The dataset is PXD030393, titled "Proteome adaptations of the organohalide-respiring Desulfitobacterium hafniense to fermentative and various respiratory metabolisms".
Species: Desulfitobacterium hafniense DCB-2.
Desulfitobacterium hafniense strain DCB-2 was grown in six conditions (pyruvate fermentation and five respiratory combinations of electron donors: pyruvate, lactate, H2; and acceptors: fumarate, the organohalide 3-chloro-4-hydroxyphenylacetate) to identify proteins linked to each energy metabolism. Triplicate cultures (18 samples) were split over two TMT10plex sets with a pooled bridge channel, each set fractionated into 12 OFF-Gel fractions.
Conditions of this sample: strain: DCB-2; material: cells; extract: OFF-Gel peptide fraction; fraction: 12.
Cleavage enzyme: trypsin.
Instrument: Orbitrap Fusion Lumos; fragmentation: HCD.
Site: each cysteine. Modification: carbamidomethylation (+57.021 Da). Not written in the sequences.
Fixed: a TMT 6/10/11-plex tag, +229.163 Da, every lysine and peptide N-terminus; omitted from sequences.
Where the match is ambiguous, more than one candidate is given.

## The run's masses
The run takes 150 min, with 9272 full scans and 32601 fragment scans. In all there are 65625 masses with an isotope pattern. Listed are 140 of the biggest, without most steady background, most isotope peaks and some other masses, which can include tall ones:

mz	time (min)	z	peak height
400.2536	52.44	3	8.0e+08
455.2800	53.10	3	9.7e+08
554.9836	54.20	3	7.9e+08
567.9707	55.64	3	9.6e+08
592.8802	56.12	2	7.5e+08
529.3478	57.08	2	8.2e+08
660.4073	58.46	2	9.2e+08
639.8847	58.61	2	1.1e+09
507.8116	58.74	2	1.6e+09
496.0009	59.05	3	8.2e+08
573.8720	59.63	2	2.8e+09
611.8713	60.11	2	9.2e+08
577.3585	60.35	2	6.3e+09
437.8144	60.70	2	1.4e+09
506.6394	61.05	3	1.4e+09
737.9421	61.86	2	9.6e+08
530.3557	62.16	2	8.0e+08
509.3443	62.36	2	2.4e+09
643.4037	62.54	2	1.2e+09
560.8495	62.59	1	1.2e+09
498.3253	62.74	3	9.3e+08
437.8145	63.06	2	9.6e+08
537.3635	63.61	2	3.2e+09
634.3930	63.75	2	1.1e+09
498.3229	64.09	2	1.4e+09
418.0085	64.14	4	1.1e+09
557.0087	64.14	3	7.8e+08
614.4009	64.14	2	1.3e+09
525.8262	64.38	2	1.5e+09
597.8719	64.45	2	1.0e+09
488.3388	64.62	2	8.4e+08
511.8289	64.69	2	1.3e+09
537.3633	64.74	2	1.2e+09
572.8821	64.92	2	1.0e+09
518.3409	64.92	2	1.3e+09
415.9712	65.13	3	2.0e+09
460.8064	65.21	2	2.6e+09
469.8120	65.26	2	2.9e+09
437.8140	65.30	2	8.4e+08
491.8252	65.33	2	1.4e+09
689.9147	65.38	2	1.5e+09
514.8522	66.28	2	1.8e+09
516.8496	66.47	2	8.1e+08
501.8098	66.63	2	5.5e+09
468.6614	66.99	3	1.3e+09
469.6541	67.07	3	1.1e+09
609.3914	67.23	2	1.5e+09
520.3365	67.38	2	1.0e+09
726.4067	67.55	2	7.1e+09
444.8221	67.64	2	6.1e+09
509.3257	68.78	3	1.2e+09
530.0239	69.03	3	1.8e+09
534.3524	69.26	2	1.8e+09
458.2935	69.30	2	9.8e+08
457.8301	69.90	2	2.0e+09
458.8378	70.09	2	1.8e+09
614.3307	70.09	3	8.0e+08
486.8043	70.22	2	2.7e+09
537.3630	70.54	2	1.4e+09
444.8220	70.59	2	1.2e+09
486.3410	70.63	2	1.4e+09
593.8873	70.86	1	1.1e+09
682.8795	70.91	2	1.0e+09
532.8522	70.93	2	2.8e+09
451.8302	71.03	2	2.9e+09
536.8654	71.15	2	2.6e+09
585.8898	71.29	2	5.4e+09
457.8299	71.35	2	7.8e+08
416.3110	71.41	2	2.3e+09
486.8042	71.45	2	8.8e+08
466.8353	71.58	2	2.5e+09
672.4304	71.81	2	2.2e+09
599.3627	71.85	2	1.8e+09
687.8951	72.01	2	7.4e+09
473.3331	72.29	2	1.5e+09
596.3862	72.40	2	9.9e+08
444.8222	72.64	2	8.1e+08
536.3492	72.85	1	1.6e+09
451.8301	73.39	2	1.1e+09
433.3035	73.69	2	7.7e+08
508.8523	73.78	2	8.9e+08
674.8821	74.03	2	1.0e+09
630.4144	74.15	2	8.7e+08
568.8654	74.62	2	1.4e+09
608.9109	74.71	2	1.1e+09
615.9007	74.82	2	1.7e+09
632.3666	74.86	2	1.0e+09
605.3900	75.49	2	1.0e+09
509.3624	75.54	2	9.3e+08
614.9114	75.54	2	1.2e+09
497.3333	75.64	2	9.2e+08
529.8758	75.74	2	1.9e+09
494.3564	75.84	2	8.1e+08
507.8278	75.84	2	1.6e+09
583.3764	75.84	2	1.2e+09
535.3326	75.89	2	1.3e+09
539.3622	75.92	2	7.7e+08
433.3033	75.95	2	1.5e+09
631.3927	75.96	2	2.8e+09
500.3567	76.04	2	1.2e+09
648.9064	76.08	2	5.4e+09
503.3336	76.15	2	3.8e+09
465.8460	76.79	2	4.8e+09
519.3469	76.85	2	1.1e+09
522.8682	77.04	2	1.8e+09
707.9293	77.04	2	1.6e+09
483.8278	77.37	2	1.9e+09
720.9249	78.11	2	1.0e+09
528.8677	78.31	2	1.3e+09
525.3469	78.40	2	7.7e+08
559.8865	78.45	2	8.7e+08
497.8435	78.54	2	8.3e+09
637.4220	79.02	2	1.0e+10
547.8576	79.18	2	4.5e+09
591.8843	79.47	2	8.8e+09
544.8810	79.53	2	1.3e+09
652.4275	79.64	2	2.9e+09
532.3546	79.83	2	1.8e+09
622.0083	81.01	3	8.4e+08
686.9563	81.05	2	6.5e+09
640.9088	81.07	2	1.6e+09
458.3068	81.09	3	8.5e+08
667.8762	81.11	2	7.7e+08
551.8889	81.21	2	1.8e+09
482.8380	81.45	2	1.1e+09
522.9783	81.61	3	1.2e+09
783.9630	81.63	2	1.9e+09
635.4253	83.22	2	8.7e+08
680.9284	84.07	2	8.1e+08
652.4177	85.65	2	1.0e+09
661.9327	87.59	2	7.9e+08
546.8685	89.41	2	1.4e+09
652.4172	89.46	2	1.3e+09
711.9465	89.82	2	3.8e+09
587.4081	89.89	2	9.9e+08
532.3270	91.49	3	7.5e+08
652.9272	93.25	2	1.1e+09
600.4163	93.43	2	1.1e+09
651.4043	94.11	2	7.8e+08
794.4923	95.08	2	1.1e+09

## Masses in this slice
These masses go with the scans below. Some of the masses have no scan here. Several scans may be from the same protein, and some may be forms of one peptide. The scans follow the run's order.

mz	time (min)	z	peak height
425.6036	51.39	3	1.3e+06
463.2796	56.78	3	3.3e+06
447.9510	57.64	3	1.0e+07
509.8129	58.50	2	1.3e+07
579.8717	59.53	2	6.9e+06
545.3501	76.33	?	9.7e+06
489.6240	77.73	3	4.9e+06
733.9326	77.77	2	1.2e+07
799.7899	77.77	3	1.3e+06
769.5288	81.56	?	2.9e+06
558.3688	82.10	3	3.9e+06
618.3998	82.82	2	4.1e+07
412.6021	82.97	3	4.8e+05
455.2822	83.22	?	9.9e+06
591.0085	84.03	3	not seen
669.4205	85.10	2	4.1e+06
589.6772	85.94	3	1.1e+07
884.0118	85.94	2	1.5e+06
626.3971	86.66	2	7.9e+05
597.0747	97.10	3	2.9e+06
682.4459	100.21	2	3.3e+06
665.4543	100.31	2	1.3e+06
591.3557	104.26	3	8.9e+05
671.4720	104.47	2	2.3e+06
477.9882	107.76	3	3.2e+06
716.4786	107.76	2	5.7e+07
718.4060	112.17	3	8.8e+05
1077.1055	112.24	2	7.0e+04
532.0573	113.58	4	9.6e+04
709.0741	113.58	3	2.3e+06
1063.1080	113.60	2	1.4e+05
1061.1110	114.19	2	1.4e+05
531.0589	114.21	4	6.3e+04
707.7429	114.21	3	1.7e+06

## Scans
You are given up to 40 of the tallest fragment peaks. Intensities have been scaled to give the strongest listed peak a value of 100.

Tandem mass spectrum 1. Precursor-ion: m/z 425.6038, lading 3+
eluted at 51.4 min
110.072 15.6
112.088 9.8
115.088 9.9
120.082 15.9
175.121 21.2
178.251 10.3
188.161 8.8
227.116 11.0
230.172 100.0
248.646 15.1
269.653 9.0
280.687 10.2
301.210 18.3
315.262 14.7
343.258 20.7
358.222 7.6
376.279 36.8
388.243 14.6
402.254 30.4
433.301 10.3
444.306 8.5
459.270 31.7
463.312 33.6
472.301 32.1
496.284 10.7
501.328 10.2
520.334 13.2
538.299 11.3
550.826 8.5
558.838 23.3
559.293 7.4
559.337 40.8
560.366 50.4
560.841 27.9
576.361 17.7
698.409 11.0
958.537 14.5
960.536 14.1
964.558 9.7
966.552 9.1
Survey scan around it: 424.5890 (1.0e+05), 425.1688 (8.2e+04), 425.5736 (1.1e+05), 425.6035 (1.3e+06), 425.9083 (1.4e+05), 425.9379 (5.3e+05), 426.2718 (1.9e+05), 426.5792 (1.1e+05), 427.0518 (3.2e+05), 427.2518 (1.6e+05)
Fragment annotation: 112.088 is immonium R-NH3 | 230.172 is cleaved tag | 280.687 is y3²⁺ | 315.262 is a1 | 343.258 is b1 | 358.222 is b4²⁺ | 376.279 is y1 | 402.254 is y5²⁺ | 444.306 is a2 | 463.312 is y2 | 472.301 is b2 | 559.337 is b3 | 560.366 is y3 | 698.409 is b4-NH3
Proposed sequence: IESRPSK
Confidence: 90%
Protein: Prephenate dehydratase (pheA, B8G013)

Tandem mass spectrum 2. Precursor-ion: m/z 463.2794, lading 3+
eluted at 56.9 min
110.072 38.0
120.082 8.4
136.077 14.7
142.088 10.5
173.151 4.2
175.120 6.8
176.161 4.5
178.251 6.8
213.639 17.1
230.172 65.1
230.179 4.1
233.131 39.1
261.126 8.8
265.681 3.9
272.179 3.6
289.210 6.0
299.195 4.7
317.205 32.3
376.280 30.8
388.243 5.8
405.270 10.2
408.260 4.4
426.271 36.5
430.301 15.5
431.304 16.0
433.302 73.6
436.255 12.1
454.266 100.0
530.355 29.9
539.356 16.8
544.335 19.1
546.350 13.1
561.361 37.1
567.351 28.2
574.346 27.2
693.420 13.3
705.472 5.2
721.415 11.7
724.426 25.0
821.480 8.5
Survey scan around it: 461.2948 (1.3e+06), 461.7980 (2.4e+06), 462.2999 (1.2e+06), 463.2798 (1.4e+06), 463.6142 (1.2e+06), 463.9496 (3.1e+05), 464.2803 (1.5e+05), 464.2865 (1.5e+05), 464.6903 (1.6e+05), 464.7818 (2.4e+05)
Fragment annotation: 110.072 is immonium H | 136.077 is immonium Y | 230.172 is cleaved tag | 233.131 is internal PY-CO | 261.126 is internal PY | 289.210 is a1 | 317.205 is b1 | 376.280 is y1 | 426.271 is a2 | 433.302 is y2 | 436.255 is b2-H2O | 454.266 is b2 | 539.356 is a3 | 544.335 is y3-NH3 | 561.361 is y3 | 567.351 is b3 | 724.426 is y4 | 821.480 is y5
Proposed sequence: SHIPYQGK
Confidence: 99%
Protein: Phosphoesterase (Dhaf_3036, B8FZZ8)

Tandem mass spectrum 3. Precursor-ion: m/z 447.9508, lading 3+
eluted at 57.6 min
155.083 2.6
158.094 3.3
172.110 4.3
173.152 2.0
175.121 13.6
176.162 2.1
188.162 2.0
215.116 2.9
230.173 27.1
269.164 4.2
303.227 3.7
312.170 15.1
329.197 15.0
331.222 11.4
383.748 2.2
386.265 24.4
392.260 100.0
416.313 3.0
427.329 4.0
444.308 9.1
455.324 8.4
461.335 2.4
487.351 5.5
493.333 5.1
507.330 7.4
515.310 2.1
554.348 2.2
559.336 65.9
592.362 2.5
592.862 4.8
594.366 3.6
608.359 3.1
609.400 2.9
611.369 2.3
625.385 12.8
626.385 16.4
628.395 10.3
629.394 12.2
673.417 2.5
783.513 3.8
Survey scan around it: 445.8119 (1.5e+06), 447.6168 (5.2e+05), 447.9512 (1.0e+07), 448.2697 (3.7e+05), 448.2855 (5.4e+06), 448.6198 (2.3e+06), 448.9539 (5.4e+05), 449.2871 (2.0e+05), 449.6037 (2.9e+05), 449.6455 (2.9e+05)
Fragment annotation: 155.083 is internal PG | 158.094 is y1-NH3 | 175.121 is y1 | 215.116 is y2-NH3 | 230.173 is cleaved tag | 303.227 is a1 | 312.170 is y3-NH3 | 329.197 is y3 | 331.222 is b1 | 383.748 is y5-NH3²⁺ | 392.260 is y5²⁺ | 416.313 is a2 | 427.329 is internal PK-CO | 444.308 is b2 | 455.324 is internal PK | 507.330 is b5²⁺ | 559.336 is b3 | 609.400 is internal PKPG | 783.513 is y5
Proposed sequence: TLDPKPGR
Confidence: 99%
Protein: RNA polymerase, sigma 54 subunit, RpoN (Dhaf_4719, B8FXW3)

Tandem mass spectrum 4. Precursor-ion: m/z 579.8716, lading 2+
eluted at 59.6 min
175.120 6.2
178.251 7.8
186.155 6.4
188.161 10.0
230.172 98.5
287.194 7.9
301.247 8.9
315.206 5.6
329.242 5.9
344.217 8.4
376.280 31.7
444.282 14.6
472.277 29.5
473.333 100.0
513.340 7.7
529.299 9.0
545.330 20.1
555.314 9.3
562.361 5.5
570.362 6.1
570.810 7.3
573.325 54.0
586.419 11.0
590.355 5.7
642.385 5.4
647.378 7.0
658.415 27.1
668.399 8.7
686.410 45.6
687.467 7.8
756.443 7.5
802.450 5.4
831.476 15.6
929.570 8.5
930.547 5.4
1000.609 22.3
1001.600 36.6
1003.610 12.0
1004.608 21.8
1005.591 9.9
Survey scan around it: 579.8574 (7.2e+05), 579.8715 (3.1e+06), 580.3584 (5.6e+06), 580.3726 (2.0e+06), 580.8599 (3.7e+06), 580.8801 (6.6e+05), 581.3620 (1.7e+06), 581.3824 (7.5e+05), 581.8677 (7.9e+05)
Fragment annotation: 230.172 is cleaved tag | 287.194 is b1 | 344.217 is b2 | 376.280 is y1 | 444.282 is a3 | 472.277 is b3 | 473.333 is y2 | 545.330 is a4 | 555.314 is b4-H2O | 573.325 is b4 | 586.419 is y3 | 658.415 is a5 | 668.399 is b5-H2O | 686.410 is b5 | 687.467 is y4
Proposed sequence: GGQTLPK
Confidence: 99%
Protein: Phosphoesterase (Dhaf_3036, B8FZZ8)

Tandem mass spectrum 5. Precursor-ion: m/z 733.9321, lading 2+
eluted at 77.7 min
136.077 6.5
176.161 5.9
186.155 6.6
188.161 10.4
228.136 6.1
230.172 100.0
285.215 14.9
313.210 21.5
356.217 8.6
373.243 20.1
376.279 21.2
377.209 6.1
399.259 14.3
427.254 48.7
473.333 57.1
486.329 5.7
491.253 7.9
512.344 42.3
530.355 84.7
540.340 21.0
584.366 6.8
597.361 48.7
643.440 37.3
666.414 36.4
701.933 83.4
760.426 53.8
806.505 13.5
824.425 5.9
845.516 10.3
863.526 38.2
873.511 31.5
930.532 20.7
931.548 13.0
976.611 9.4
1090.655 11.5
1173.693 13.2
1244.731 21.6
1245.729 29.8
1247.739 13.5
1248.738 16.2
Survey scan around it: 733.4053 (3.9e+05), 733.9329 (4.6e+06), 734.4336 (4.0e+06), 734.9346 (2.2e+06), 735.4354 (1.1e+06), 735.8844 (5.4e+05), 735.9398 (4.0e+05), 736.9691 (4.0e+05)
Fragment annotation: 136.077 is immonium Y | 230.172 is cleaved tag | 376.279 is y1 | 377.209 is b1 | 427.254 is b2-CH4SO | 473.333 is y2 | 491.253 is b2 | 512.344 is y3-H2O | 530.355 is y3 | 540.340 is b3-CH4SO | 597.361 is b4-CH4SO | 643.440 is y4 | 701.933 is prec-CH4SO²⁺ | 760.426 is b5-CH4SO | 806.505 is y5 | 824.425 is b5 | 863.526 is y6 | 873.511 is b6-CH4SO | 930.532 is b7-CH4SO | 976.611 is y7 | 1090.655 is y8
Proposed sequence: M[Oxidation]NIGYLGPK
Confidence: 99%
Protein: Prephenate dehydratase (pheA, B8G013)

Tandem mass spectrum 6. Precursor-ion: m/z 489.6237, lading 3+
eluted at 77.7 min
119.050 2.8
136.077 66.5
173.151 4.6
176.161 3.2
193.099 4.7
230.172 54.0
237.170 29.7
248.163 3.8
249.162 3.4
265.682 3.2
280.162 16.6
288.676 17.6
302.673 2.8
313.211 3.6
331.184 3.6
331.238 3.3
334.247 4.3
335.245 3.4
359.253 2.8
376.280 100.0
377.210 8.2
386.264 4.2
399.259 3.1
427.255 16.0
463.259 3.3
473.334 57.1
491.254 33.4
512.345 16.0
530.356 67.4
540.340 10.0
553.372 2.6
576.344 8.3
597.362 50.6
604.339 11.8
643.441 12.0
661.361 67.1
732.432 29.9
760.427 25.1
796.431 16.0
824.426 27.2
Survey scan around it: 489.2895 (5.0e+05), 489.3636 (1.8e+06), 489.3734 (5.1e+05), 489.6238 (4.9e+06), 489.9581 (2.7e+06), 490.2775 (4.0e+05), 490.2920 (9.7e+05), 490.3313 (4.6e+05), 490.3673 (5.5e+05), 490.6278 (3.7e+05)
Same neutral mass as scan 5, in a different charge state and at about the same time. Shared peaks include that scan's b1, b2, b5, y1, y2, y3 and y4.
Fragment annotation: 136.077 is immonium Y | 230.172 is cleaved tag | 237.170 is y2²⁺ | 265.682 is y3²⁺ | 359.253 is y1-NH3 | 376.280 is y1 | 377.210 is b1 | 427.255 is b2-CH4SO | 463.259 is a2 | 473.334 is y2 | 491.254 is b2 | 512.345 is y3-H2O | 530.356 is y3 | 540.340 is b3-CH4SO | 576.344 is a3 | 597.362 is b4-CH4SO | 604.339 is b3 | 643.441 is y4 | 661.361 is b4 | 760.427 is b5-CH4SO | 796.431 is a5 | 824.426 is b5
Proposed sequence: M[Oxidation]NIGYLGPK
Confidence: 99%
Protein: Prephenate dehydratase (pheA, B8G013)

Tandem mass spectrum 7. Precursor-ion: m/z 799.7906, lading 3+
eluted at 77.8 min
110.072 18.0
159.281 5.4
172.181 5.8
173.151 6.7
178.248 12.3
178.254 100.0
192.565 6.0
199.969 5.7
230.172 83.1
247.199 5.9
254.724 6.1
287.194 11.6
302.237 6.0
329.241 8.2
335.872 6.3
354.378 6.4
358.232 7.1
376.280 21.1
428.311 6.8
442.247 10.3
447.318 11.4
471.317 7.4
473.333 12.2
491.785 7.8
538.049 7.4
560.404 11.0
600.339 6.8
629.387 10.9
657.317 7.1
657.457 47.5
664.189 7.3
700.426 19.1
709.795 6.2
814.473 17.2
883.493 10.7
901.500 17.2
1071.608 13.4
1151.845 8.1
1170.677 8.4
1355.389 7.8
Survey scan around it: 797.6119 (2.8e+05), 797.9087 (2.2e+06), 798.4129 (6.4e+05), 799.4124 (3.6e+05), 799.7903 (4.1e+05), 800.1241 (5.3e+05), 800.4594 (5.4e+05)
Fragment annotation: 110.072 is immonium H | 230.172 is cleaved tag | 329.241 is b1 | 376.280 is y1 | 428.311 is b2 | 447.318 is y2 | 560.404 is y3 | 629.387 is b4 | 657.457 is y4 | 700.426 is b5 | 814.473 is b6 | 883.493 is b7-H2O | 901.500 is b7 | 1071.608 is b9 | 1170.677 is b10
Proposed sequence: VVSNANSVAVVSCSHPLAK
Confidence: 99%
Protein: Transcriptional regulator, LysR family (Dhaf_0620, B8FV40)

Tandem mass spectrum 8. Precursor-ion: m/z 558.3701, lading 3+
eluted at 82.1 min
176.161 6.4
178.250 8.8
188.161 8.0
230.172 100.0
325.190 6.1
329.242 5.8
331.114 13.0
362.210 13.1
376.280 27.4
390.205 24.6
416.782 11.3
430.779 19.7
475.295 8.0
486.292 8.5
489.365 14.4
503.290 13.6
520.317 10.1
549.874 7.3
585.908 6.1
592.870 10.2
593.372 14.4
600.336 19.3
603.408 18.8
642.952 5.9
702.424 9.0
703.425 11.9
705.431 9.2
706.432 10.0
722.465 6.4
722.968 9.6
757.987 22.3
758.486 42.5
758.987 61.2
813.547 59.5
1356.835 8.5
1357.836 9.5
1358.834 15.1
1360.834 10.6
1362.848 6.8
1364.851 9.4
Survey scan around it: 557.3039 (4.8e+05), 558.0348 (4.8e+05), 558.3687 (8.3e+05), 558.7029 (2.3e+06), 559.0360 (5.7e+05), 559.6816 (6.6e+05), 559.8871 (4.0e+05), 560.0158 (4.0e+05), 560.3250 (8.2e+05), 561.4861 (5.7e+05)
Fragment annotation: 230.172 is cleaved tag | 325.190 is internal PLN | 362.210 is a1 | 376.280 is y1 | 390.205 is b1 | 430.779 is b3²⁺ | 475.295 is a2 | 489.365 is y2 | 503.290 is b2 | 585.908 is y6²⁺ | 592.870 is b6²⁺ | 593.372 is b6²⁺+i | 603.408 is y3 | 813.547 is y5
Proposed sequence: CLKPLNLK
Confidence: 99%
Protein: RNA polymerase, sigma 54 subunit, RpoN (Dhaf_4719, B8FXW3)

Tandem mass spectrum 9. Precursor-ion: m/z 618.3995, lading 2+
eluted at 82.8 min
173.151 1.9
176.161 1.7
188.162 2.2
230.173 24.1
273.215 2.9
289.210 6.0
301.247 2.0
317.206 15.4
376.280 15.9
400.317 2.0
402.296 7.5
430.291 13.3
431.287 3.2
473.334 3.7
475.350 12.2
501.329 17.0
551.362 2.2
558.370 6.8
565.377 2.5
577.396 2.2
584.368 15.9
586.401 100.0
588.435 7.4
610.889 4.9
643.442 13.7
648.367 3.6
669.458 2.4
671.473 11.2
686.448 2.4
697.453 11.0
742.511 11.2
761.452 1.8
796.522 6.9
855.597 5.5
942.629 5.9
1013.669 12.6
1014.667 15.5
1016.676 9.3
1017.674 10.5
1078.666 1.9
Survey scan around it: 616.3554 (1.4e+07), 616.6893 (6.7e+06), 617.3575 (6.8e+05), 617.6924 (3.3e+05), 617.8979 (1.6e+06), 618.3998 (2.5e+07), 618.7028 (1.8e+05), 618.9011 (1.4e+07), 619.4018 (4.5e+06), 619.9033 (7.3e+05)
Fragment annotation: 230.173 is cleaved tag | 289.210 is a1 | 317.206 is b1 | 376.280 is y1 | 402.296 is a2 | 430.291 is b2 | 473.334 is a3 | 475.350 is y2 | 501.329 is b3 | 584.368 is b4-CH4SO | 586.401 is prec-CH4SO²⁺ | 588.435 is y3 | 648.367 is b4 | 671.473 is y4-CH4SO | 697.453 is b5-CH4SO | 742.511 is y5-CH4SO | 761.452 is b5 | 796.522 is b6-CH4SO | 855.597 is y6-CH4SO
Proposed sequence: SLAM[Oxidation]IVK
Confidence: 99%
Protein: Methionine--tRNA ligase (metG, B8FY31)

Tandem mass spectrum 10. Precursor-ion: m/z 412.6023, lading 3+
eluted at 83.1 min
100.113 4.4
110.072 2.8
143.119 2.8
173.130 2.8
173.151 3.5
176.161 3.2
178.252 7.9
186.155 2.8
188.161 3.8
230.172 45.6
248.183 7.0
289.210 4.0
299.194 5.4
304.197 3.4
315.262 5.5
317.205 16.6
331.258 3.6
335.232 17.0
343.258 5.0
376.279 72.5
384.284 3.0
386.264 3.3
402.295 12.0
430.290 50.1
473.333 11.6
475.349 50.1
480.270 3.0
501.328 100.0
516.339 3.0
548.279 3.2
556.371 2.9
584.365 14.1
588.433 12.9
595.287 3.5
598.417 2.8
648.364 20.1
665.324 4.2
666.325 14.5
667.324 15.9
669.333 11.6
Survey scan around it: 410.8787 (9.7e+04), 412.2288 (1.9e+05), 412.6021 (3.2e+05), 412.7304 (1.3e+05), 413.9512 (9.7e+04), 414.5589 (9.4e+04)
Same neutral mass as scan 9, at another charge and at about the same time. Recurring here: scan 9's b1, b2, b3, b4, y1, y2 and y3.
Fragment annotation: 230.172 is cleaved tag | 289.210 is a1 | 317.205 is b1 | 376.279 is y1 | 402.295 is a2 | 430.290 is b2 | 473.333 is a3 | 475.349 is y2 | 501.328 is b3 | 584.365 is b4-CH4SO | 588.433 is y3 | 648.364 is b4
Proposed sequence: SLAM[Oxidation]IVK
Confidence: 99%
Protein: Methionine--tRNA ligase (metG, B8FY31)

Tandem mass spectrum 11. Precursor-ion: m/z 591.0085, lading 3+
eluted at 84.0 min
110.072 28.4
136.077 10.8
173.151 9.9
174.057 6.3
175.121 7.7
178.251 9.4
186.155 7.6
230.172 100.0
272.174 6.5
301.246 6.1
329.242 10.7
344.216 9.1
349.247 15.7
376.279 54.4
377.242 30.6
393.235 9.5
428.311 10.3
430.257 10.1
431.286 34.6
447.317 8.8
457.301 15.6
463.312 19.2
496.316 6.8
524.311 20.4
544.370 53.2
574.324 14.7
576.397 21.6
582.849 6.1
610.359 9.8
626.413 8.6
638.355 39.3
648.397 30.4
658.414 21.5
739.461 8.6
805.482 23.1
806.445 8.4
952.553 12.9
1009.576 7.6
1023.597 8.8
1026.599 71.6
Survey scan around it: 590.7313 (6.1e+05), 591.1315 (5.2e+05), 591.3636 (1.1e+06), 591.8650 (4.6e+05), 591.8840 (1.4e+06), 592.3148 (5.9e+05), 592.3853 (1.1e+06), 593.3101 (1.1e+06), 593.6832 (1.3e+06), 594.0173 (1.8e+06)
Fragment annotation: 110.072 is immonium H | 136.077 is immonium Y | 230.172 is cleaved tag | 301.246 is a1 | 329.242 is b1 | 376.279 is y1 | 393.235 is b5²⁺ | 428.311 is b2 | 463.312 is y2 | 576.397 is y3 | 648.397 is b4 | 739.461 is y4
Proposed sequence: VVYGHGW[Trp->Kynurenin]YLSK
Confidence: 85%
Protein: Methionine--tRNA ligase (metG, B8FY31)

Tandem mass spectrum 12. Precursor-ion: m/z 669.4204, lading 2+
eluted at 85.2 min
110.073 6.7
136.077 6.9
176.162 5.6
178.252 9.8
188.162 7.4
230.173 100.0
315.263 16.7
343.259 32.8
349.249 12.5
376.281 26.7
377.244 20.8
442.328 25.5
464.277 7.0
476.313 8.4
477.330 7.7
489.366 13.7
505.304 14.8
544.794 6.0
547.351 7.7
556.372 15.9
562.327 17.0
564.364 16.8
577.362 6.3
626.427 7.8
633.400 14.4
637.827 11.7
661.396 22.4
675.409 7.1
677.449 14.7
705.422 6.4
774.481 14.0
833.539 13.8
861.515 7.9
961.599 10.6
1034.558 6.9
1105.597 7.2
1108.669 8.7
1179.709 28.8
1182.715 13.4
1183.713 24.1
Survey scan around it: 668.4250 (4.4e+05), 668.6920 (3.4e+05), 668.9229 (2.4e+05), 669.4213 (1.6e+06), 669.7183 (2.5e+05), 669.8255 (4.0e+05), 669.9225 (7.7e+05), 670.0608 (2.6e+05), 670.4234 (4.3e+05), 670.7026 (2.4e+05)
Fragment annotation: 230.173 is cleaved tag | 349.249 is a1 | 376.281 is y1 | 377.244 is b1 | 477.330 is y2 | 505.304 is b2 | 562.327 is b3 | 564.364 is y3 | 633.400 is a4 | 661.396 is b4 | 677.449 is y4 | 774.481 is b5 | 833.539 is y6 | 861.515 is b6 | 961.599 is y7
Proposed sequence: FQGVLSTK
Confidence: 99%
Protein: Imidazoleglycerol-phosphate dehydratase (hisB, Q24QJ2)

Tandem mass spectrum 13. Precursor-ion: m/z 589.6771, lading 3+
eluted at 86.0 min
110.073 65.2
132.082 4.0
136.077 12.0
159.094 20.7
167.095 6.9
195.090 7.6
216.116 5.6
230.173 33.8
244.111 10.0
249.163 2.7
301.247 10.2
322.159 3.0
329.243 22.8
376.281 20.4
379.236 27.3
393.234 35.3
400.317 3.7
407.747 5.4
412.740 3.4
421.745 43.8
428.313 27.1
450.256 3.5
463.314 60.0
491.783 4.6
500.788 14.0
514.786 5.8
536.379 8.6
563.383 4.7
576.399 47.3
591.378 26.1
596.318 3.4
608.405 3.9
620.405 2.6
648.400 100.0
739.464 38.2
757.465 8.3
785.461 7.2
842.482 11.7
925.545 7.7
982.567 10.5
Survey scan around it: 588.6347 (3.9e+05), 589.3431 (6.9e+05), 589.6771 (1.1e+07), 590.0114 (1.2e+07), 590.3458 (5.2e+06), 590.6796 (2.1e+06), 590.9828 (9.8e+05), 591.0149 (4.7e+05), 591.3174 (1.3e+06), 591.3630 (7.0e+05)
Against scan 11, the neutral mass is about 3.99 Da lighter. The peaks in common include scan 11's b1, b2, b4, b5²⁺, y1, y2, y3 and y4.
Fragment annotation: 110.073 is immonium H | 136.077 is immonium Y | 159.094 is immonium W | 167.095 is internal GH-CO | 195.090 is internal GH | 216.116 is internal GW-CO | 230.173 is cleaved tag | 244.111 is internal GW | 301.247 is a1 | 329.243 is b1 | 376.281 is y1 | 393.234 is b5²⁺ | 400.317 is a2 | 412.740 is b6-H2O²⁺ | 421.745 is b6²⁺ | 428.313 is b2 | 463.314 is y2 | 491.783 is y6²⁺ | 514.786 is b7²⁺ | 563.383 is a3 | 576.399 is y3 | 591.378 is b3 | 596.318 is b8²⁺ | 620.405 is a4 | 648.400 is b4 | 739.464 is y4 | 757.465 is a5 | 785.461 is b5 | 842.482 is b6 | 925.545 is y5 | 982.567 is y6
Proposed sequence: VVYGHGWYLSK
Confidence: 99%
Protein: Methionine--tRNA ligase (metG, B8FY31)

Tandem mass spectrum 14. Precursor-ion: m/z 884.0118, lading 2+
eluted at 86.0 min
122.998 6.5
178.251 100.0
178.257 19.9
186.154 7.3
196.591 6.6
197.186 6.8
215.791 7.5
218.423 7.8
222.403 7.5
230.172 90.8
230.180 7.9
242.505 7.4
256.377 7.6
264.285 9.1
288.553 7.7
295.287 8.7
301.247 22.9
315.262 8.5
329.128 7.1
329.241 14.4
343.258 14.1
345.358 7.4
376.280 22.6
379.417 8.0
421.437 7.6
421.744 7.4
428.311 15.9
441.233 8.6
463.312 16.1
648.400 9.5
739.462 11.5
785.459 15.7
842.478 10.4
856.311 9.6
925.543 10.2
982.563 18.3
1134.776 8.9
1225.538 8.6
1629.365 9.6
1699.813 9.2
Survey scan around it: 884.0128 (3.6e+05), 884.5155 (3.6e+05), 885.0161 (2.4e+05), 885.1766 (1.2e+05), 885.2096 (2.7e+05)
Same neutral mass as scan 13, at another charge and at about the same time. The peaks in common include that scan's b5, b6, b6²⁺, y1, y2, y4, y5 and y6.
Fragment annotation: 230.172 is cleaved tag | 301.247 is a1 | 329.241 is b1 | 376.280 is y1 | 421.744 is b6²⁺ | 428.311 is b2 | 463.312 is y2 | 648.400 is b4 | 739.462 is y4 | 785.459 is b5 | 842.478 is b6 | 925.543 is y5 | 982.563 is y6
Proposed sequence: VVYGHGWYLSK
Confidence: 99%
Protein: Methionine--tRNA ligase (metG, B8FY31)

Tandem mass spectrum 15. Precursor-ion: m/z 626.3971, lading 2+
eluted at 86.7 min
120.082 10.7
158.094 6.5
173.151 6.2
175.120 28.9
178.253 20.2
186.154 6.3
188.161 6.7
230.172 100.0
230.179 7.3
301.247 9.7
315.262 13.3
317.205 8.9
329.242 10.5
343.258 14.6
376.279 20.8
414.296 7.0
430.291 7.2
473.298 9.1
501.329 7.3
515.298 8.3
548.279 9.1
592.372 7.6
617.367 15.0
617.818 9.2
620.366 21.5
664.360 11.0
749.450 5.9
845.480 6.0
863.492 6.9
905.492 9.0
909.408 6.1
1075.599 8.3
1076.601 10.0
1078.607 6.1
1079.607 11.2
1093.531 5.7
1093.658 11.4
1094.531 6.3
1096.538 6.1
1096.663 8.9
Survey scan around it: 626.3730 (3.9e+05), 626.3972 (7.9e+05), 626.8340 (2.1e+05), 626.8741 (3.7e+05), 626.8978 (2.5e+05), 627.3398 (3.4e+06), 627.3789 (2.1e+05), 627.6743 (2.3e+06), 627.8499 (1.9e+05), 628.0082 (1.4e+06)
Fragment annotation: 230.172 is cleaved tag | 317.205 is b1 | 376.279 is y1 | 430.291 is b2 | 501.329 is b3 | 664.360 is b4
Proposed sequence: SLAM[Dioxidation]IVK
Confidence: 40%
Protein: Methionine--tRNA ligase (metG, B8FY31), if the peptide is right

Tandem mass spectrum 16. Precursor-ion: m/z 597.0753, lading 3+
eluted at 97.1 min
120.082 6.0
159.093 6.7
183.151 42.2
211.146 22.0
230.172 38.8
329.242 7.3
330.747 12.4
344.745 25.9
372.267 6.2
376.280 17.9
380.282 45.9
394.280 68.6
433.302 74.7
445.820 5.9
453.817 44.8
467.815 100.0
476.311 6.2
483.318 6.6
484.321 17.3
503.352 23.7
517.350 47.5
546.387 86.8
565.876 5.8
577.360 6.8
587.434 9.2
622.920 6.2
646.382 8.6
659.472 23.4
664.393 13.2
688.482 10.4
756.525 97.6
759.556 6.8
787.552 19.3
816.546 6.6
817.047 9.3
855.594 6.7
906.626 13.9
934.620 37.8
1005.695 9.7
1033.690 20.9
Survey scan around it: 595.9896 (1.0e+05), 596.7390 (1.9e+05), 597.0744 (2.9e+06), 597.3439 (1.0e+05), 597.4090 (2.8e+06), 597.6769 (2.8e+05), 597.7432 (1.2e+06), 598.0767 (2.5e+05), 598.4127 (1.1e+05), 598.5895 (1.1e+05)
Fragment annotation: 120.082 is immonium F | 183.151 is internal PI-CO | 211.146 is internal PI | 230.172 is cleaved tag | 344.745 is b2²⁺ | 376.280 is y1 | 394.280 is b3²⁺ | 433.302 is y2 | 467.815 is b4²⁺ | 517.350 is b5²⁺ | 546.387 is y3 | 565.876 is b6²⁺ | 587.434 is b1 | 659.472 is y4 | 688.482 is b2 | 756.525 is y5 | 759.556 is a3 | 787.552 is b3 | 855.594 is y6 | 906.626 is a4 | 934.620 is b4 | 1005.695 is a5 | 1033.690 is b5
Proposed sequence: KTVFVPIIGK
Confidence: 99%
Protein: LexA repressor (lexA, B8FWD3)

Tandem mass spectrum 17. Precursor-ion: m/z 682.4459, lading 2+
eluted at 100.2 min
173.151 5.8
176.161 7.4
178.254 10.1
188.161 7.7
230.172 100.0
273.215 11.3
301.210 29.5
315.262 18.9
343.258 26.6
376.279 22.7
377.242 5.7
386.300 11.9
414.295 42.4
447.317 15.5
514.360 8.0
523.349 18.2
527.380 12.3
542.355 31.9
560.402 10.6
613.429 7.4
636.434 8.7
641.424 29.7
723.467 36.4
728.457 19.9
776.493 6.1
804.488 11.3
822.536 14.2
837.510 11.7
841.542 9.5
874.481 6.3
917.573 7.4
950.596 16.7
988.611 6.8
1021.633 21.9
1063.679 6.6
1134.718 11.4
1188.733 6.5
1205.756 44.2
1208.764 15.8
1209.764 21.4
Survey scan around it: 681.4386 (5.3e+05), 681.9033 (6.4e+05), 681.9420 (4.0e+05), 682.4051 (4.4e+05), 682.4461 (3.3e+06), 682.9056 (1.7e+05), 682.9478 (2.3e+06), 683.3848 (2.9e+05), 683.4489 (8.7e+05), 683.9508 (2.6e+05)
Fragment annotation: 230.172 is cleaved tag | 315.262 is a1 | 343.258 is b1 | 376.279 is y1 | 523.349 is y2 | 613.429 is a5 | 636.434 is y3 | 641.424 is b5 | 723.467 is y4 | 728.457 is b6 | 776.493 is y5-H2O | 841.542 is b7 | 988.611 is b8 | 1021.633 is y8
Proposed sequence: IVGAASIFK
Confidence: 85%
Protein: PAS domain-containing protein (DSY4410, Q24P43)

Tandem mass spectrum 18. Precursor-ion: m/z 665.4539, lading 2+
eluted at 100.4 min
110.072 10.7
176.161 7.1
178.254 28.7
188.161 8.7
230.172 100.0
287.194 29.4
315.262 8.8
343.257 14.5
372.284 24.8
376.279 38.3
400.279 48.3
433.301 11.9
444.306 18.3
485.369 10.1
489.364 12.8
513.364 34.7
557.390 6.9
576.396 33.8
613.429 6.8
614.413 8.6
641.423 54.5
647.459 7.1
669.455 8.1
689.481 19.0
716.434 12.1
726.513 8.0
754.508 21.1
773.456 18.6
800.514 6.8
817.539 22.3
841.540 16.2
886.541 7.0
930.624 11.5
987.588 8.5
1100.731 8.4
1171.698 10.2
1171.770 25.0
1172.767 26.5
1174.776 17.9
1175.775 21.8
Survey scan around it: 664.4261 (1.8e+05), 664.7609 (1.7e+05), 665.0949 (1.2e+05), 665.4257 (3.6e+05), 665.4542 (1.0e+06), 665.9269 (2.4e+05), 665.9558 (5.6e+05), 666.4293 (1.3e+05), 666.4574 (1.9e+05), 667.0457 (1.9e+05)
Fragment annotation: 230.172 is cleaved tag | 287.194 is b1 | 372.284 is a2 | 376.279 is y1 | 400.279 is b2 | 485.369 is a3 | 489.364 is y2 | 513.364 is b3 | 576.396 is y3 | 613.429 is a4 | 641.423 is b4 | 689.481 is y4 | 726.513 is a5 | 754.508 is b5 | 800.514 is y5-NH3 | 817.539 is y5 | 841.540 is b6 | 930.624 is y6
Proposed sequence: GLIQISLK
Confidence: 99%
Protein: histidine kinase (Dhaf_1006, B8FYH9)
Probable second peptide in the scan: LTLGPWGK [z=2] - 433.301 is y2 | 444.306 is b2 | 557.390 is b3 | 614.413 is b4 | 716.434 is y4 | 773.456 is y5 | 886.541 is y6 | 987.588 is y7

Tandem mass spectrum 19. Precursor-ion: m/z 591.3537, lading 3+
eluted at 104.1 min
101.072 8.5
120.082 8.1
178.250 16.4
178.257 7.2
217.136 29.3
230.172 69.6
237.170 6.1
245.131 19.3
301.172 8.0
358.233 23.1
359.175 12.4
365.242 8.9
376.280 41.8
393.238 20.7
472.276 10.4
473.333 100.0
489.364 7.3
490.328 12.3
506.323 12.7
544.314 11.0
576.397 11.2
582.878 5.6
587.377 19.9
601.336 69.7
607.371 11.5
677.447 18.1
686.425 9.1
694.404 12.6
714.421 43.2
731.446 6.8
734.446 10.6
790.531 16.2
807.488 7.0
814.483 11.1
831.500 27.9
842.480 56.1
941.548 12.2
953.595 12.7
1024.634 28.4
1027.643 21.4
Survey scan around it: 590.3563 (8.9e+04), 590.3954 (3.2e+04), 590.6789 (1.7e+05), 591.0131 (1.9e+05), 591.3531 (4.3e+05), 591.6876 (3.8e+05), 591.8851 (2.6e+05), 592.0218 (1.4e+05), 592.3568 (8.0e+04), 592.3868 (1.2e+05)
Fragment annotation: 101.072 is immonium Q | 120.082 is immonium F | 217.136 is internal PF-CO | 230.172 is cleaved tag | 237.170 is y2²⁺ | 245.131 is internal PF | 358.233 is b1 | 359.175 is internal PFN | 376.280 is y1 | 472.276 is y10³⁺ | 473.333 is y2 | 544.314 is b2 | 587.377 is y3 | 601.336 is b3 | 686.425 is a4 | 714.421 is b4 | 734.446 is y4 | 814.483 is a5 | 831.500 is y5 | 842.480 is b5 | 941.548 is b6
Proposed sequence: QWGIQVPFNPK
Confidence: 99%
Protein: Methionine--tRNA ligase (metG, B8FY31)

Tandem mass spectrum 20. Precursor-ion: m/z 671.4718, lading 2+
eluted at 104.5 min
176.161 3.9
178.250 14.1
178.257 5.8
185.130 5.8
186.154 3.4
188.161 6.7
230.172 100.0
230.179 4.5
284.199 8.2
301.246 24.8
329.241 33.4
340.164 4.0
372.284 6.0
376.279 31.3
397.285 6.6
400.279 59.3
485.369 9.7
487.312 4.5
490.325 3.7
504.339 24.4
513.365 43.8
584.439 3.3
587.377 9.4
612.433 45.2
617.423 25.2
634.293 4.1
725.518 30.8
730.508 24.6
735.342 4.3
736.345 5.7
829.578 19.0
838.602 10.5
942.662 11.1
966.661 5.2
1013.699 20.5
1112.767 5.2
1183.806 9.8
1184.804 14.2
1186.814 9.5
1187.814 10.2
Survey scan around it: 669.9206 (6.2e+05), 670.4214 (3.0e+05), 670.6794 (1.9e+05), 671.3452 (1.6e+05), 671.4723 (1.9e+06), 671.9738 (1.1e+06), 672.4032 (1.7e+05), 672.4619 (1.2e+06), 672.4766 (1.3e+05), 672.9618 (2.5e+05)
Fragment annotation: 185.130 is internal AI | 230.172 is cleaved tag | 284.199 is internal AIV | 301.246 is a1 | 329.241 is b1 | 372.284 is a2 | 376.279 is y1 | 397.285 is internal AIVL | 400.279 is b2 | 485.369 is a3 | 487.312 is y2-NH3 | 504.339 is y2 | 513.365 is b3 | 584.439 is a4 | 612.433 is b4 | 617.423 is y3 | 725.518 is b5 | 730.508 is y4 | 829.578 is y5 | 838.602 is b6 | 942.662 is y6 | 966.661 is b7 | 1013.699 is y7
Proposed sequence: VAIVLLQK
Confidence: 99%
Protein: HD domain-containing protein (Dhaf_3096, B8G058)

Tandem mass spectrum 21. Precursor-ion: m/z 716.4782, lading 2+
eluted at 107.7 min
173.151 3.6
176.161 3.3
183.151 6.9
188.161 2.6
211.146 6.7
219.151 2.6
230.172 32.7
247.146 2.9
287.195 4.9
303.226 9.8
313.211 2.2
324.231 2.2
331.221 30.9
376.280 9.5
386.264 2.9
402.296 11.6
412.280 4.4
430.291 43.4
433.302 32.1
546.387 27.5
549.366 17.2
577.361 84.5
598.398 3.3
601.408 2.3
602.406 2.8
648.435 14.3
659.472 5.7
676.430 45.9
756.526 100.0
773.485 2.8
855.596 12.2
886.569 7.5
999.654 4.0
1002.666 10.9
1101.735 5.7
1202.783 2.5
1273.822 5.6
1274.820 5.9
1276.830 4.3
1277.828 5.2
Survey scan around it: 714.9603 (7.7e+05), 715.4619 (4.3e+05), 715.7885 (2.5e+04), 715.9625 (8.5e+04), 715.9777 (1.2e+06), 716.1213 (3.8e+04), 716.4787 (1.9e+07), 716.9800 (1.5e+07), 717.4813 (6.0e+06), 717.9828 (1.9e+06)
Against scan 16, the neutral mass is about 357.26 Da lighter. Shared peaks include that scan's y1, y2, y3, y4, y5 and y6. Moved by the same mass: scan 16's b2 to 331.221 (b1 here), b3 to 430.291 (b2 here), b4 to 577.361 (b3 here), b5 to 676.430 (b4 here).
Fragment annotation: 183.151 is internal PI-CO | 211.146 is internal PI | 219.151 is internal VF-CO | 230.172 is cleaved tag | 247.146 is internal VF | 303.226 is a1 | 324.231 is internal PII | 331.221 is b1 | 376.280 is y1 | 402.296 is a2 | 412.280 is b2-H2O | 430.291 is b2 | 433.302 is y2 | 546.387 is y3 | 549.366 is a3 | 577.361 is b3 | 648.435 is a4 | 659.472 is y4 | 676.430 is b4 | 756.526 is y5 | 773.485 is b5 | 855.596 is y6 | 886.569 is b6 | 999.654 is b7 | 1002.666 is y7 | 1101.735 is y8
Proposed sequence: TVFVPIIGK
Confidence: 99%
Protein: LexA repressor (lexA, B8FWD3)

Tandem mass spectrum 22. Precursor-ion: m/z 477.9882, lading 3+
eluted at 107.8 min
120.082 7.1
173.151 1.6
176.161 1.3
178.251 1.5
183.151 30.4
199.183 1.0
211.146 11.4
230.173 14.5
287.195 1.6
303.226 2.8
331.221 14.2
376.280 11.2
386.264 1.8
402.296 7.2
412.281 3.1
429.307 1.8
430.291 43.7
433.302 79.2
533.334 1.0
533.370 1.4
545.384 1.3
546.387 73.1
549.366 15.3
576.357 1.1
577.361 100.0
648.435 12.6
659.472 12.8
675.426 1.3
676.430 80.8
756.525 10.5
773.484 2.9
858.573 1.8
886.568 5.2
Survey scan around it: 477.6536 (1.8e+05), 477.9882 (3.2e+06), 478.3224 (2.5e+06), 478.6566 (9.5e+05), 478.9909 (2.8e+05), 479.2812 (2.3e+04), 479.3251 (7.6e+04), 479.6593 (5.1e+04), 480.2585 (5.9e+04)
The same neutral mass as scan 21, at another charge and at about the same time. Shared peaks include scan 21's b4, b5, b6, y1, y2, y3, y4 and y5.
Fragment annotation: 120.082 is immonium F | 183.151 is internal PI-CO | 211.146 is internal PI | 230.173 is cleaved tag | 303.226 is a1 | 331.221 is b1 | 376.280 is y1 | 402.296 is a2 | 412.281 is b2-H2O | 430.291 is b2 | 433.302 is y2 | 546.387 is y3 | 549.366 is a3 | 577.361 is b3 | 648.435 is a4 | 659.472 is y4 | 676.430 is b4 | 756.525 is y5 | 773.484 is b5 | 858.573 is a6 | 886.568 is b6
Proposed sequence: TVFVPIIGK
Confidence: 99%
Protein: LexA repressor (lexA, B8FWD3)

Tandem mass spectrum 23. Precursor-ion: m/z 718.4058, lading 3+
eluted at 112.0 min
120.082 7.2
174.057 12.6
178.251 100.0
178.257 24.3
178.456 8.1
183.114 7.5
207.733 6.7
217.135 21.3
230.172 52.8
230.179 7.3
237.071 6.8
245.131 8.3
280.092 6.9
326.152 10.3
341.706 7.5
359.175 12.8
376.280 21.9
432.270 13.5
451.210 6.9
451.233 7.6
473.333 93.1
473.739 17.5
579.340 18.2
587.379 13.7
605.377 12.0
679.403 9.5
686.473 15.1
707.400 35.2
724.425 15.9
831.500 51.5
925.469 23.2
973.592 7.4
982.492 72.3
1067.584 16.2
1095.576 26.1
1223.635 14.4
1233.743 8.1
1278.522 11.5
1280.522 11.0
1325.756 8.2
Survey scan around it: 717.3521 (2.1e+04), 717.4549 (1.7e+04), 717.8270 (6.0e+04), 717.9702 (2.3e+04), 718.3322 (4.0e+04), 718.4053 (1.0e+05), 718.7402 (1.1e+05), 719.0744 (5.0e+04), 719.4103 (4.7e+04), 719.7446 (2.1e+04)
Against scan 19, the neutral mass is about 381.16 Da heavier. Shared peaks include scan 19's y1, y2, y3 and y5. Moved by the same mass: that scan's b2 to 925.469 (b5 here), b3 to 982.492 (b6 here), b4 to 1095.576 (b7 here), b5 to 1223.635 (b8 here).
Fragment annotation: 120.082 is immonium F | 217.135 is internal PF-CO | 230.172 is cleaved tag | 245.131 is internal PF | 359.175 is internal PFN | 376.280 is y1 | 432.270 is b2 | 473.333 is y2 | 579.340 is b3 | 587.379 is y3 | 679.403 is a4 | 707.400 is b4 | 831.500 is y5 | 925.469 is b5 | 982.492 is b6 | 1067.584 is a7 | 1095.576 is b7 | 1223.635 is b8
Proposed sequence: TTFQW[Dioxidation]GIQVPFNPK
Confidence: 90%
Protein: Methionine--tRNA ligase (metG, B8FY31)

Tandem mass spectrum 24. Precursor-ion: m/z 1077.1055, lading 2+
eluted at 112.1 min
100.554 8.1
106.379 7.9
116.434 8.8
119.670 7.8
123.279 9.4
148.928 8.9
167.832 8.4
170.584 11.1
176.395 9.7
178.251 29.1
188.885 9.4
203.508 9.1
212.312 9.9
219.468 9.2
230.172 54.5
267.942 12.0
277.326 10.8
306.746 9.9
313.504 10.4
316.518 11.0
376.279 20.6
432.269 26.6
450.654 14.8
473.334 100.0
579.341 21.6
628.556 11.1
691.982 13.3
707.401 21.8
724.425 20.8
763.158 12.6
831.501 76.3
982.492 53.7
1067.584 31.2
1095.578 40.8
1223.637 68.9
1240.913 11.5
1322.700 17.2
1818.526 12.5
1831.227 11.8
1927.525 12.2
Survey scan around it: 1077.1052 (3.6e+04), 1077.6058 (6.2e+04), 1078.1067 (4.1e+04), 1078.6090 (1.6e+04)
Same neutral mass as scan 23, at another charge and at about the same time. Recurring here: that scan's b3, b4, b6, b7, b8, y1, y2 and y5.
Fragment annotation: 230.172 is cleaved tag | 376.279 is y1 | 432.269 is b2 | 473.334 is y2 | 579.341 is b3 | 707.401 is b4 | 831.501 is y5 | 982.492 is b6 | 1067.584 is a7 | 1095.578 is b7 | 1223.637 is b8 | 1322.700 is b9
Proposed sequence: TTFQW[Dioxidation]GIQVPFNPK
Confidence: 85%
Protein: Methionine--tRNA ligase (metG, B8FY31)

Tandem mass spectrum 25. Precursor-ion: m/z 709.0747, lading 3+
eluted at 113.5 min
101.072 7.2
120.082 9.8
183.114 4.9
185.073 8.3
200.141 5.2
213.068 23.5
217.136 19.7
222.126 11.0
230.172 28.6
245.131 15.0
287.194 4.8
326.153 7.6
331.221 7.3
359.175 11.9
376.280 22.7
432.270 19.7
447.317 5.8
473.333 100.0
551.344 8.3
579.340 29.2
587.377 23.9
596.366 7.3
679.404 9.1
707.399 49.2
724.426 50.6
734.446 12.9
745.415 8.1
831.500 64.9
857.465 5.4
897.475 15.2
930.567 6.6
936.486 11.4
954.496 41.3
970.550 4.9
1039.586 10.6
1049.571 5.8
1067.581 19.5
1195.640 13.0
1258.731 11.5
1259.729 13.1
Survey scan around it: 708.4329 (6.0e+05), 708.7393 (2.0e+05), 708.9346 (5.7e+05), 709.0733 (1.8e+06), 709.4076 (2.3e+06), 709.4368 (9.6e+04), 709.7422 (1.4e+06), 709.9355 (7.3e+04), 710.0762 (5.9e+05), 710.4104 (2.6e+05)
Relative to scan 23, the neutral mass is about 27.99 Da lighter. Shared peaks include that scan's b2, b3, b4, y1, y2, y3 and y5. Moved by the same mass: scan 23's b5 to 897.475, b6 to 954.496, b7 to 1067.581, b8 to 1195.640.
Fragment annotation: 101.072 is immonium Q | 120.082 is immonium F | 217.136 is internal PF-CO | 230.172 is cleaved tag | 245.131 is internal PF | 331.221 is b1 | 359.175 is internal PFN | 376.280 is y1 | 432.270 is b2 | 473.333 is y2 | 551.344 is a3 | 579.340 is b3 | 587.377 is y3 | 679.404 is a4 | 707.399 is b4 | 734.446 is y4 | 831.500 is y5 | 897.475 is b5 | 930.567 is y6 | 936.486 is b6-H2O | 954.496 is b6 | 1039.586 is a7 | 1049.571 is b7-H2O | 1067.581 is b7 | 1195.640 is b8
Proposed sequence: TTFQW[Trp->Kynurenin]GIQVPFNPK
Confidence: 90%
Protein: Methionine--tRNA ligase (metG, B8FY31)

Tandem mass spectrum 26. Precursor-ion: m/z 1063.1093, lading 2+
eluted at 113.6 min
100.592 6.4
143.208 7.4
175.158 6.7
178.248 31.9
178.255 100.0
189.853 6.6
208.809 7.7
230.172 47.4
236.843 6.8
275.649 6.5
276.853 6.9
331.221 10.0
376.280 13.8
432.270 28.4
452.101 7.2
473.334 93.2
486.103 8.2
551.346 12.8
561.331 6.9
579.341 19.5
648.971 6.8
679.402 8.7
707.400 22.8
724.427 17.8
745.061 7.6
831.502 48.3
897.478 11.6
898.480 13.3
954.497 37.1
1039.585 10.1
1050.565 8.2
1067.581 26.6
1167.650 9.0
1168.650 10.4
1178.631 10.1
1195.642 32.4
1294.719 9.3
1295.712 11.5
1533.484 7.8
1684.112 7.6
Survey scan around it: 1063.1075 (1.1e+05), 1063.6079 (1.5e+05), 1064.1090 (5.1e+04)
The same neutral mass as scan 25, at another charge and at about the same time. The peaks in common include scan 25's b4, b5, b6, b7, b8, y1, y2 and y5.
Fragment annotation: 230.172 is cleaved tag | 331.221 is b1 | 376.280 is y1 | 432.270 is b2 | 473.334 is y2 | 551.346 is a3 | 561.331 is b3-H2O | 579.341 is b3 | 679.402 is a4 | 707.400 is b4 | 831.502 is y5 | 897.478 is b5 | 898.480 is b5+i | 954.497 is b6 | 1039.585 is a7 | 1050.565 is b7-NH3 | 1067.581 is b7 | 1167.650 is a8 | 1168.650 is a8+i | 1195.642 is b8 | 1294.719 is b9 | 1295.712 is b9+i
Proposed sequence: TTFQW[Trp->Kynurenin]GIQVPFNPK
Confidence: 90%
Protein: Methionine--tRNA ligase (metG, B8FY31)

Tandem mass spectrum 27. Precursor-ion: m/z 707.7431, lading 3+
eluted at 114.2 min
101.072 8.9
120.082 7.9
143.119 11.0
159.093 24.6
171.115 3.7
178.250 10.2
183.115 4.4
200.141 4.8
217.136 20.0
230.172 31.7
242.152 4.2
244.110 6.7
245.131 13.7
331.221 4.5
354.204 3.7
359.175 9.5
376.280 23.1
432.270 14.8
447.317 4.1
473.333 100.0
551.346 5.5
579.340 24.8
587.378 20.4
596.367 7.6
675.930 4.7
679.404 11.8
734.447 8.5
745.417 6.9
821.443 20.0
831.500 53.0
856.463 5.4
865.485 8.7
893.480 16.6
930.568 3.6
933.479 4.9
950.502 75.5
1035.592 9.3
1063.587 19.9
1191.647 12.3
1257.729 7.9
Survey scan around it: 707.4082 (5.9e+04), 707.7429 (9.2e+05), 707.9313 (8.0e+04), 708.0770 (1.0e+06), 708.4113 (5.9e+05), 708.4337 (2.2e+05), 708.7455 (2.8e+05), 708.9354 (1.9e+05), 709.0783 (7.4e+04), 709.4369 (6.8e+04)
Relative to scan 25, this peptide measures about 3.99 Da lighter. The peaks in common include scan 25's b2, b3, y1, y2, y3, y4, y5 and y6. Shifted by that mass: scan 25's b5 to 893.480, b6 to 950.502, b7 to 1063.587, b8 to 1191.647.
Fragment annotation: 101.072 is immonium Q | 120.082 is immonium F | 143.119 is internal GI-CO | 159.093 is immonium W | 171.115 is internal GI | 217.136 is internal PF-CO | 230.172 is cleaved tag | 242.152 is internal IQ | 244.110 is internal WG | 245.131 is internal PF | 331.221 is b1 | 359.175 is internal PFN | 376.280 is y1 | 432.270 is b2 | 473.333 is y2 | 551.346 is a3 | 579.340 is b3 | 587.378 is y3 | 734.447 is y4 | 831.500 is y5 | 865.485 is a5 | 893.480 is b5 | 930.568 is y6 | 933.479 is b6-NH3 | 950.502 is b6 | 1035.592 is a7 | 1063.587 is b7 | 1191.647 is b8
Proposed sequence: TTFQWGIQVPFNPK
Confidence: 99%
Protein: Methionine--tRNA ligase (metG, B8FY31)

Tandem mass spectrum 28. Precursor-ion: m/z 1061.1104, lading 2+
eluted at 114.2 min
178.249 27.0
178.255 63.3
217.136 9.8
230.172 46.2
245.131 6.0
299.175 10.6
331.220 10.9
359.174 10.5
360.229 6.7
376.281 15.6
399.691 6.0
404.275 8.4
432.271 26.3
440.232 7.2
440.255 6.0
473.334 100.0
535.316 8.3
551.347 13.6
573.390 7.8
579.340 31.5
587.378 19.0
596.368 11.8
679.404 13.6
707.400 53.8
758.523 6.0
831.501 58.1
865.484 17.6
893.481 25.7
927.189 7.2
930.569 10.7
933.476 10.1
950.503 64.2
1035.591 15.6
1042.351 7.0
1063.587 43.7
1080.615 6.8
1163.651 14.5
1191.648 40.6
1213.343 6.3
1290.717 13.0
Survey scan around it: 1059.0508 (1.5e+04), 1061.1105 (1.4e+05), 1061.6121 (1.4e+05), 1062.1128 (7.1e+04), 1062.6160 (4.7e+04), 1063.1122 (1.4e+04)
Same neutral mass as scan 27, at another charge and at about the same time. Recurring here: scan 27's b6, b7, b8, y1, y2, y3, y5 and y6.
Fragment annotation: 217.136 is internal PF-CO | 230.172 is cleaved tag | 245.131 is internal PF | 299.175 is internal GIQ | 331.220 is b1 | 359.174 is internal PFN | 376.281 is y1 | 404.275 is a2 | 432.271 is b2 | 473.334 is y2 | 551.347 is a3 | 579.340 is b3 | 587.378 is y3 | 679.404 is a4 | 707.400 is b4 | 831.501 is y5 | 865.484 is a5 | 893.481 is b5 | 930.569 is y6 | 933.476 is b6-NH3 | 950.503 is b6 | 1035.591 is a7 | 1063.587 is b7 | 1163.651 is a8 | 1191.648 is b8 | 1290.717 is b9
Proposed sequence: TTFQWGIQVPFNPK
Confidence: 99%
Protein: Methionine--tRNA ligase (metG, B8FY31)

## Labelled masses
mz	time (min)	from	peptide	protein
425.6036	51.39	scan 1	IESRPSK	pheA
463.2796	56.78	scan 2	SHIPYQGK	Phosphoesterase (B8FZZ8)
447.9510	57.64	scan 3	TLDPKPGR	RNA polymerase, sigma 54 subunit, RpoN (B8FXW3)
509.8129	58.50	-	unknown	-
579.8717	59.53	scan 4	GGQTLPK	Phosphoesterase (B8FZZ8)
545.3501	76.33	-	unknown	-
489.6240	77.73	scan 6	M[Oxidation]NIGYLGPK	pheA
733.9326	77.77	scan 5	M[Oxidation]NIGYLGPK	pheA
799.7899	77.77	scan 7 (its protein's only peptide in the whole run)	VVSNANSVAVVSCSHPLAK	Transcriptional regulator, LysR family (B8FV40) (rests on one peptide)
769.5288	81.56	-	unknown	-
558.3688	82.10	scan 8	CLKPLNLK	RNA polymerase, sigma 54 subunit, RpoN (B8FXW3)
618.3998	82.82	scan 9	SLAM[Oxidation]IVK	metG
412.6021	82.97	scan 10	SLAM[Oxidation]IVK	metG
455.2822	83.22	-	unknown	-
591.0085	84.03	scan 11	VVYGHGW[Trp->Kynurenin]YLSK	metG
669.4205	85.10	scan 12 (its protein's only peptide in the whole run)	FQGVLSTK	hisB (rests on one peptide)
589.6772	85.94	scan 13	VVYGHGWYLSK	metG
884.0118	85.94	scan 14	VVYGHGWYLSK	metG
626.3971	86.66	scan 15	SLAM[Dioxidation]IVK (only a guess)	metG, if the peptide is right
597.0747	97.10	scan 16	KTVFVPIIGK	lexA
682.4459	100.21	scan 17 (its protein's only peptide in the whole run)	IVGAASIFK	PAS domain-containing protein (Q24P43) (rests on one peptide)
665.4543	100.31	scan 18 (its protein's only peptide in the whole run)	GLIQISLK	histidine kinase (B8FYH9) (rests on one peptide)
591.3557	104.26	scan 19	QWGIQVPFNPK	metG
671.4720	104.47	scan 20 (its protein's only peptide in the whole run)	VAIVLLQK	HD domain-containing protein (B8G058) (rests on one peptide)
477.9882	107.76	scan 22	TVFVPIIGK	lexA
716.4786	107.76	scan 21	TVFVPIIGK	lexA
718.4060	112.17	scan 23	TTFQW[Dioxidation]GIQVPFNPK	metG
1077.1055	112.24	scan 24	TTFQW[Dioxidation]GIQVPFNPK	metG
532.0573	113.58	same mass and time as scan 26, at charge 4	TTFQW[Trp->Kynurenin]GIQVPFNPK	metG
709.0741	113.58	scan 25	TTFQW[Trp->Kynurenin]GIQVPFNPK	metG
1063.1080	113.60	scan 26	TTFQW[Trp->Kynurenin]GIQVPFNPK	metG
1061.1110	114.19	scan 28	TTFQWGIQVPFNPK	metG
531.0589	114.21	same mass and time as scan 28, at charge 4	TTFQWGIQVPFNPK	metG
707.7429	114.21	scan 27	TTFQWGIQVPFNPK	metG

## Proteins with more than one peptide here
- Scans 1, 5 and 6: 2 peptides of Prephenate dehydratase (pheA, B8G013). These scans cover residues 2-10 and 230-236 of its 286 residues.
- Scans 2 and 4: 2 peptides of Phosphoesterase (Dhaf_3036, B8FZZ8). These scans cover residues 13-19 and 114-121 of its 164 residues.
- Scans 3 and 8: 2 peptides of RNA polymerase, sigma 54 subunit, RpoN (Dhaf_4719, B8FXW3). These scans cover residues 247-254 and 354-361 of its 467 residues.
- Scans 9, 10, 11, 13, 14, 19, 23, 24, 25, 26, 27 and 28: 4 peptides of Methionine--tRNA ligase (metG, B8FY31). These scans cover residues 206-219, 281-291 and 358-364 of its 647 residues. Scan 15 may belong here too.
- Scans 16, 21 and 22: 2 peptides of LexA repressor (lexA, B8FWD3). These scans cover residues 80-89 of its 204 residues.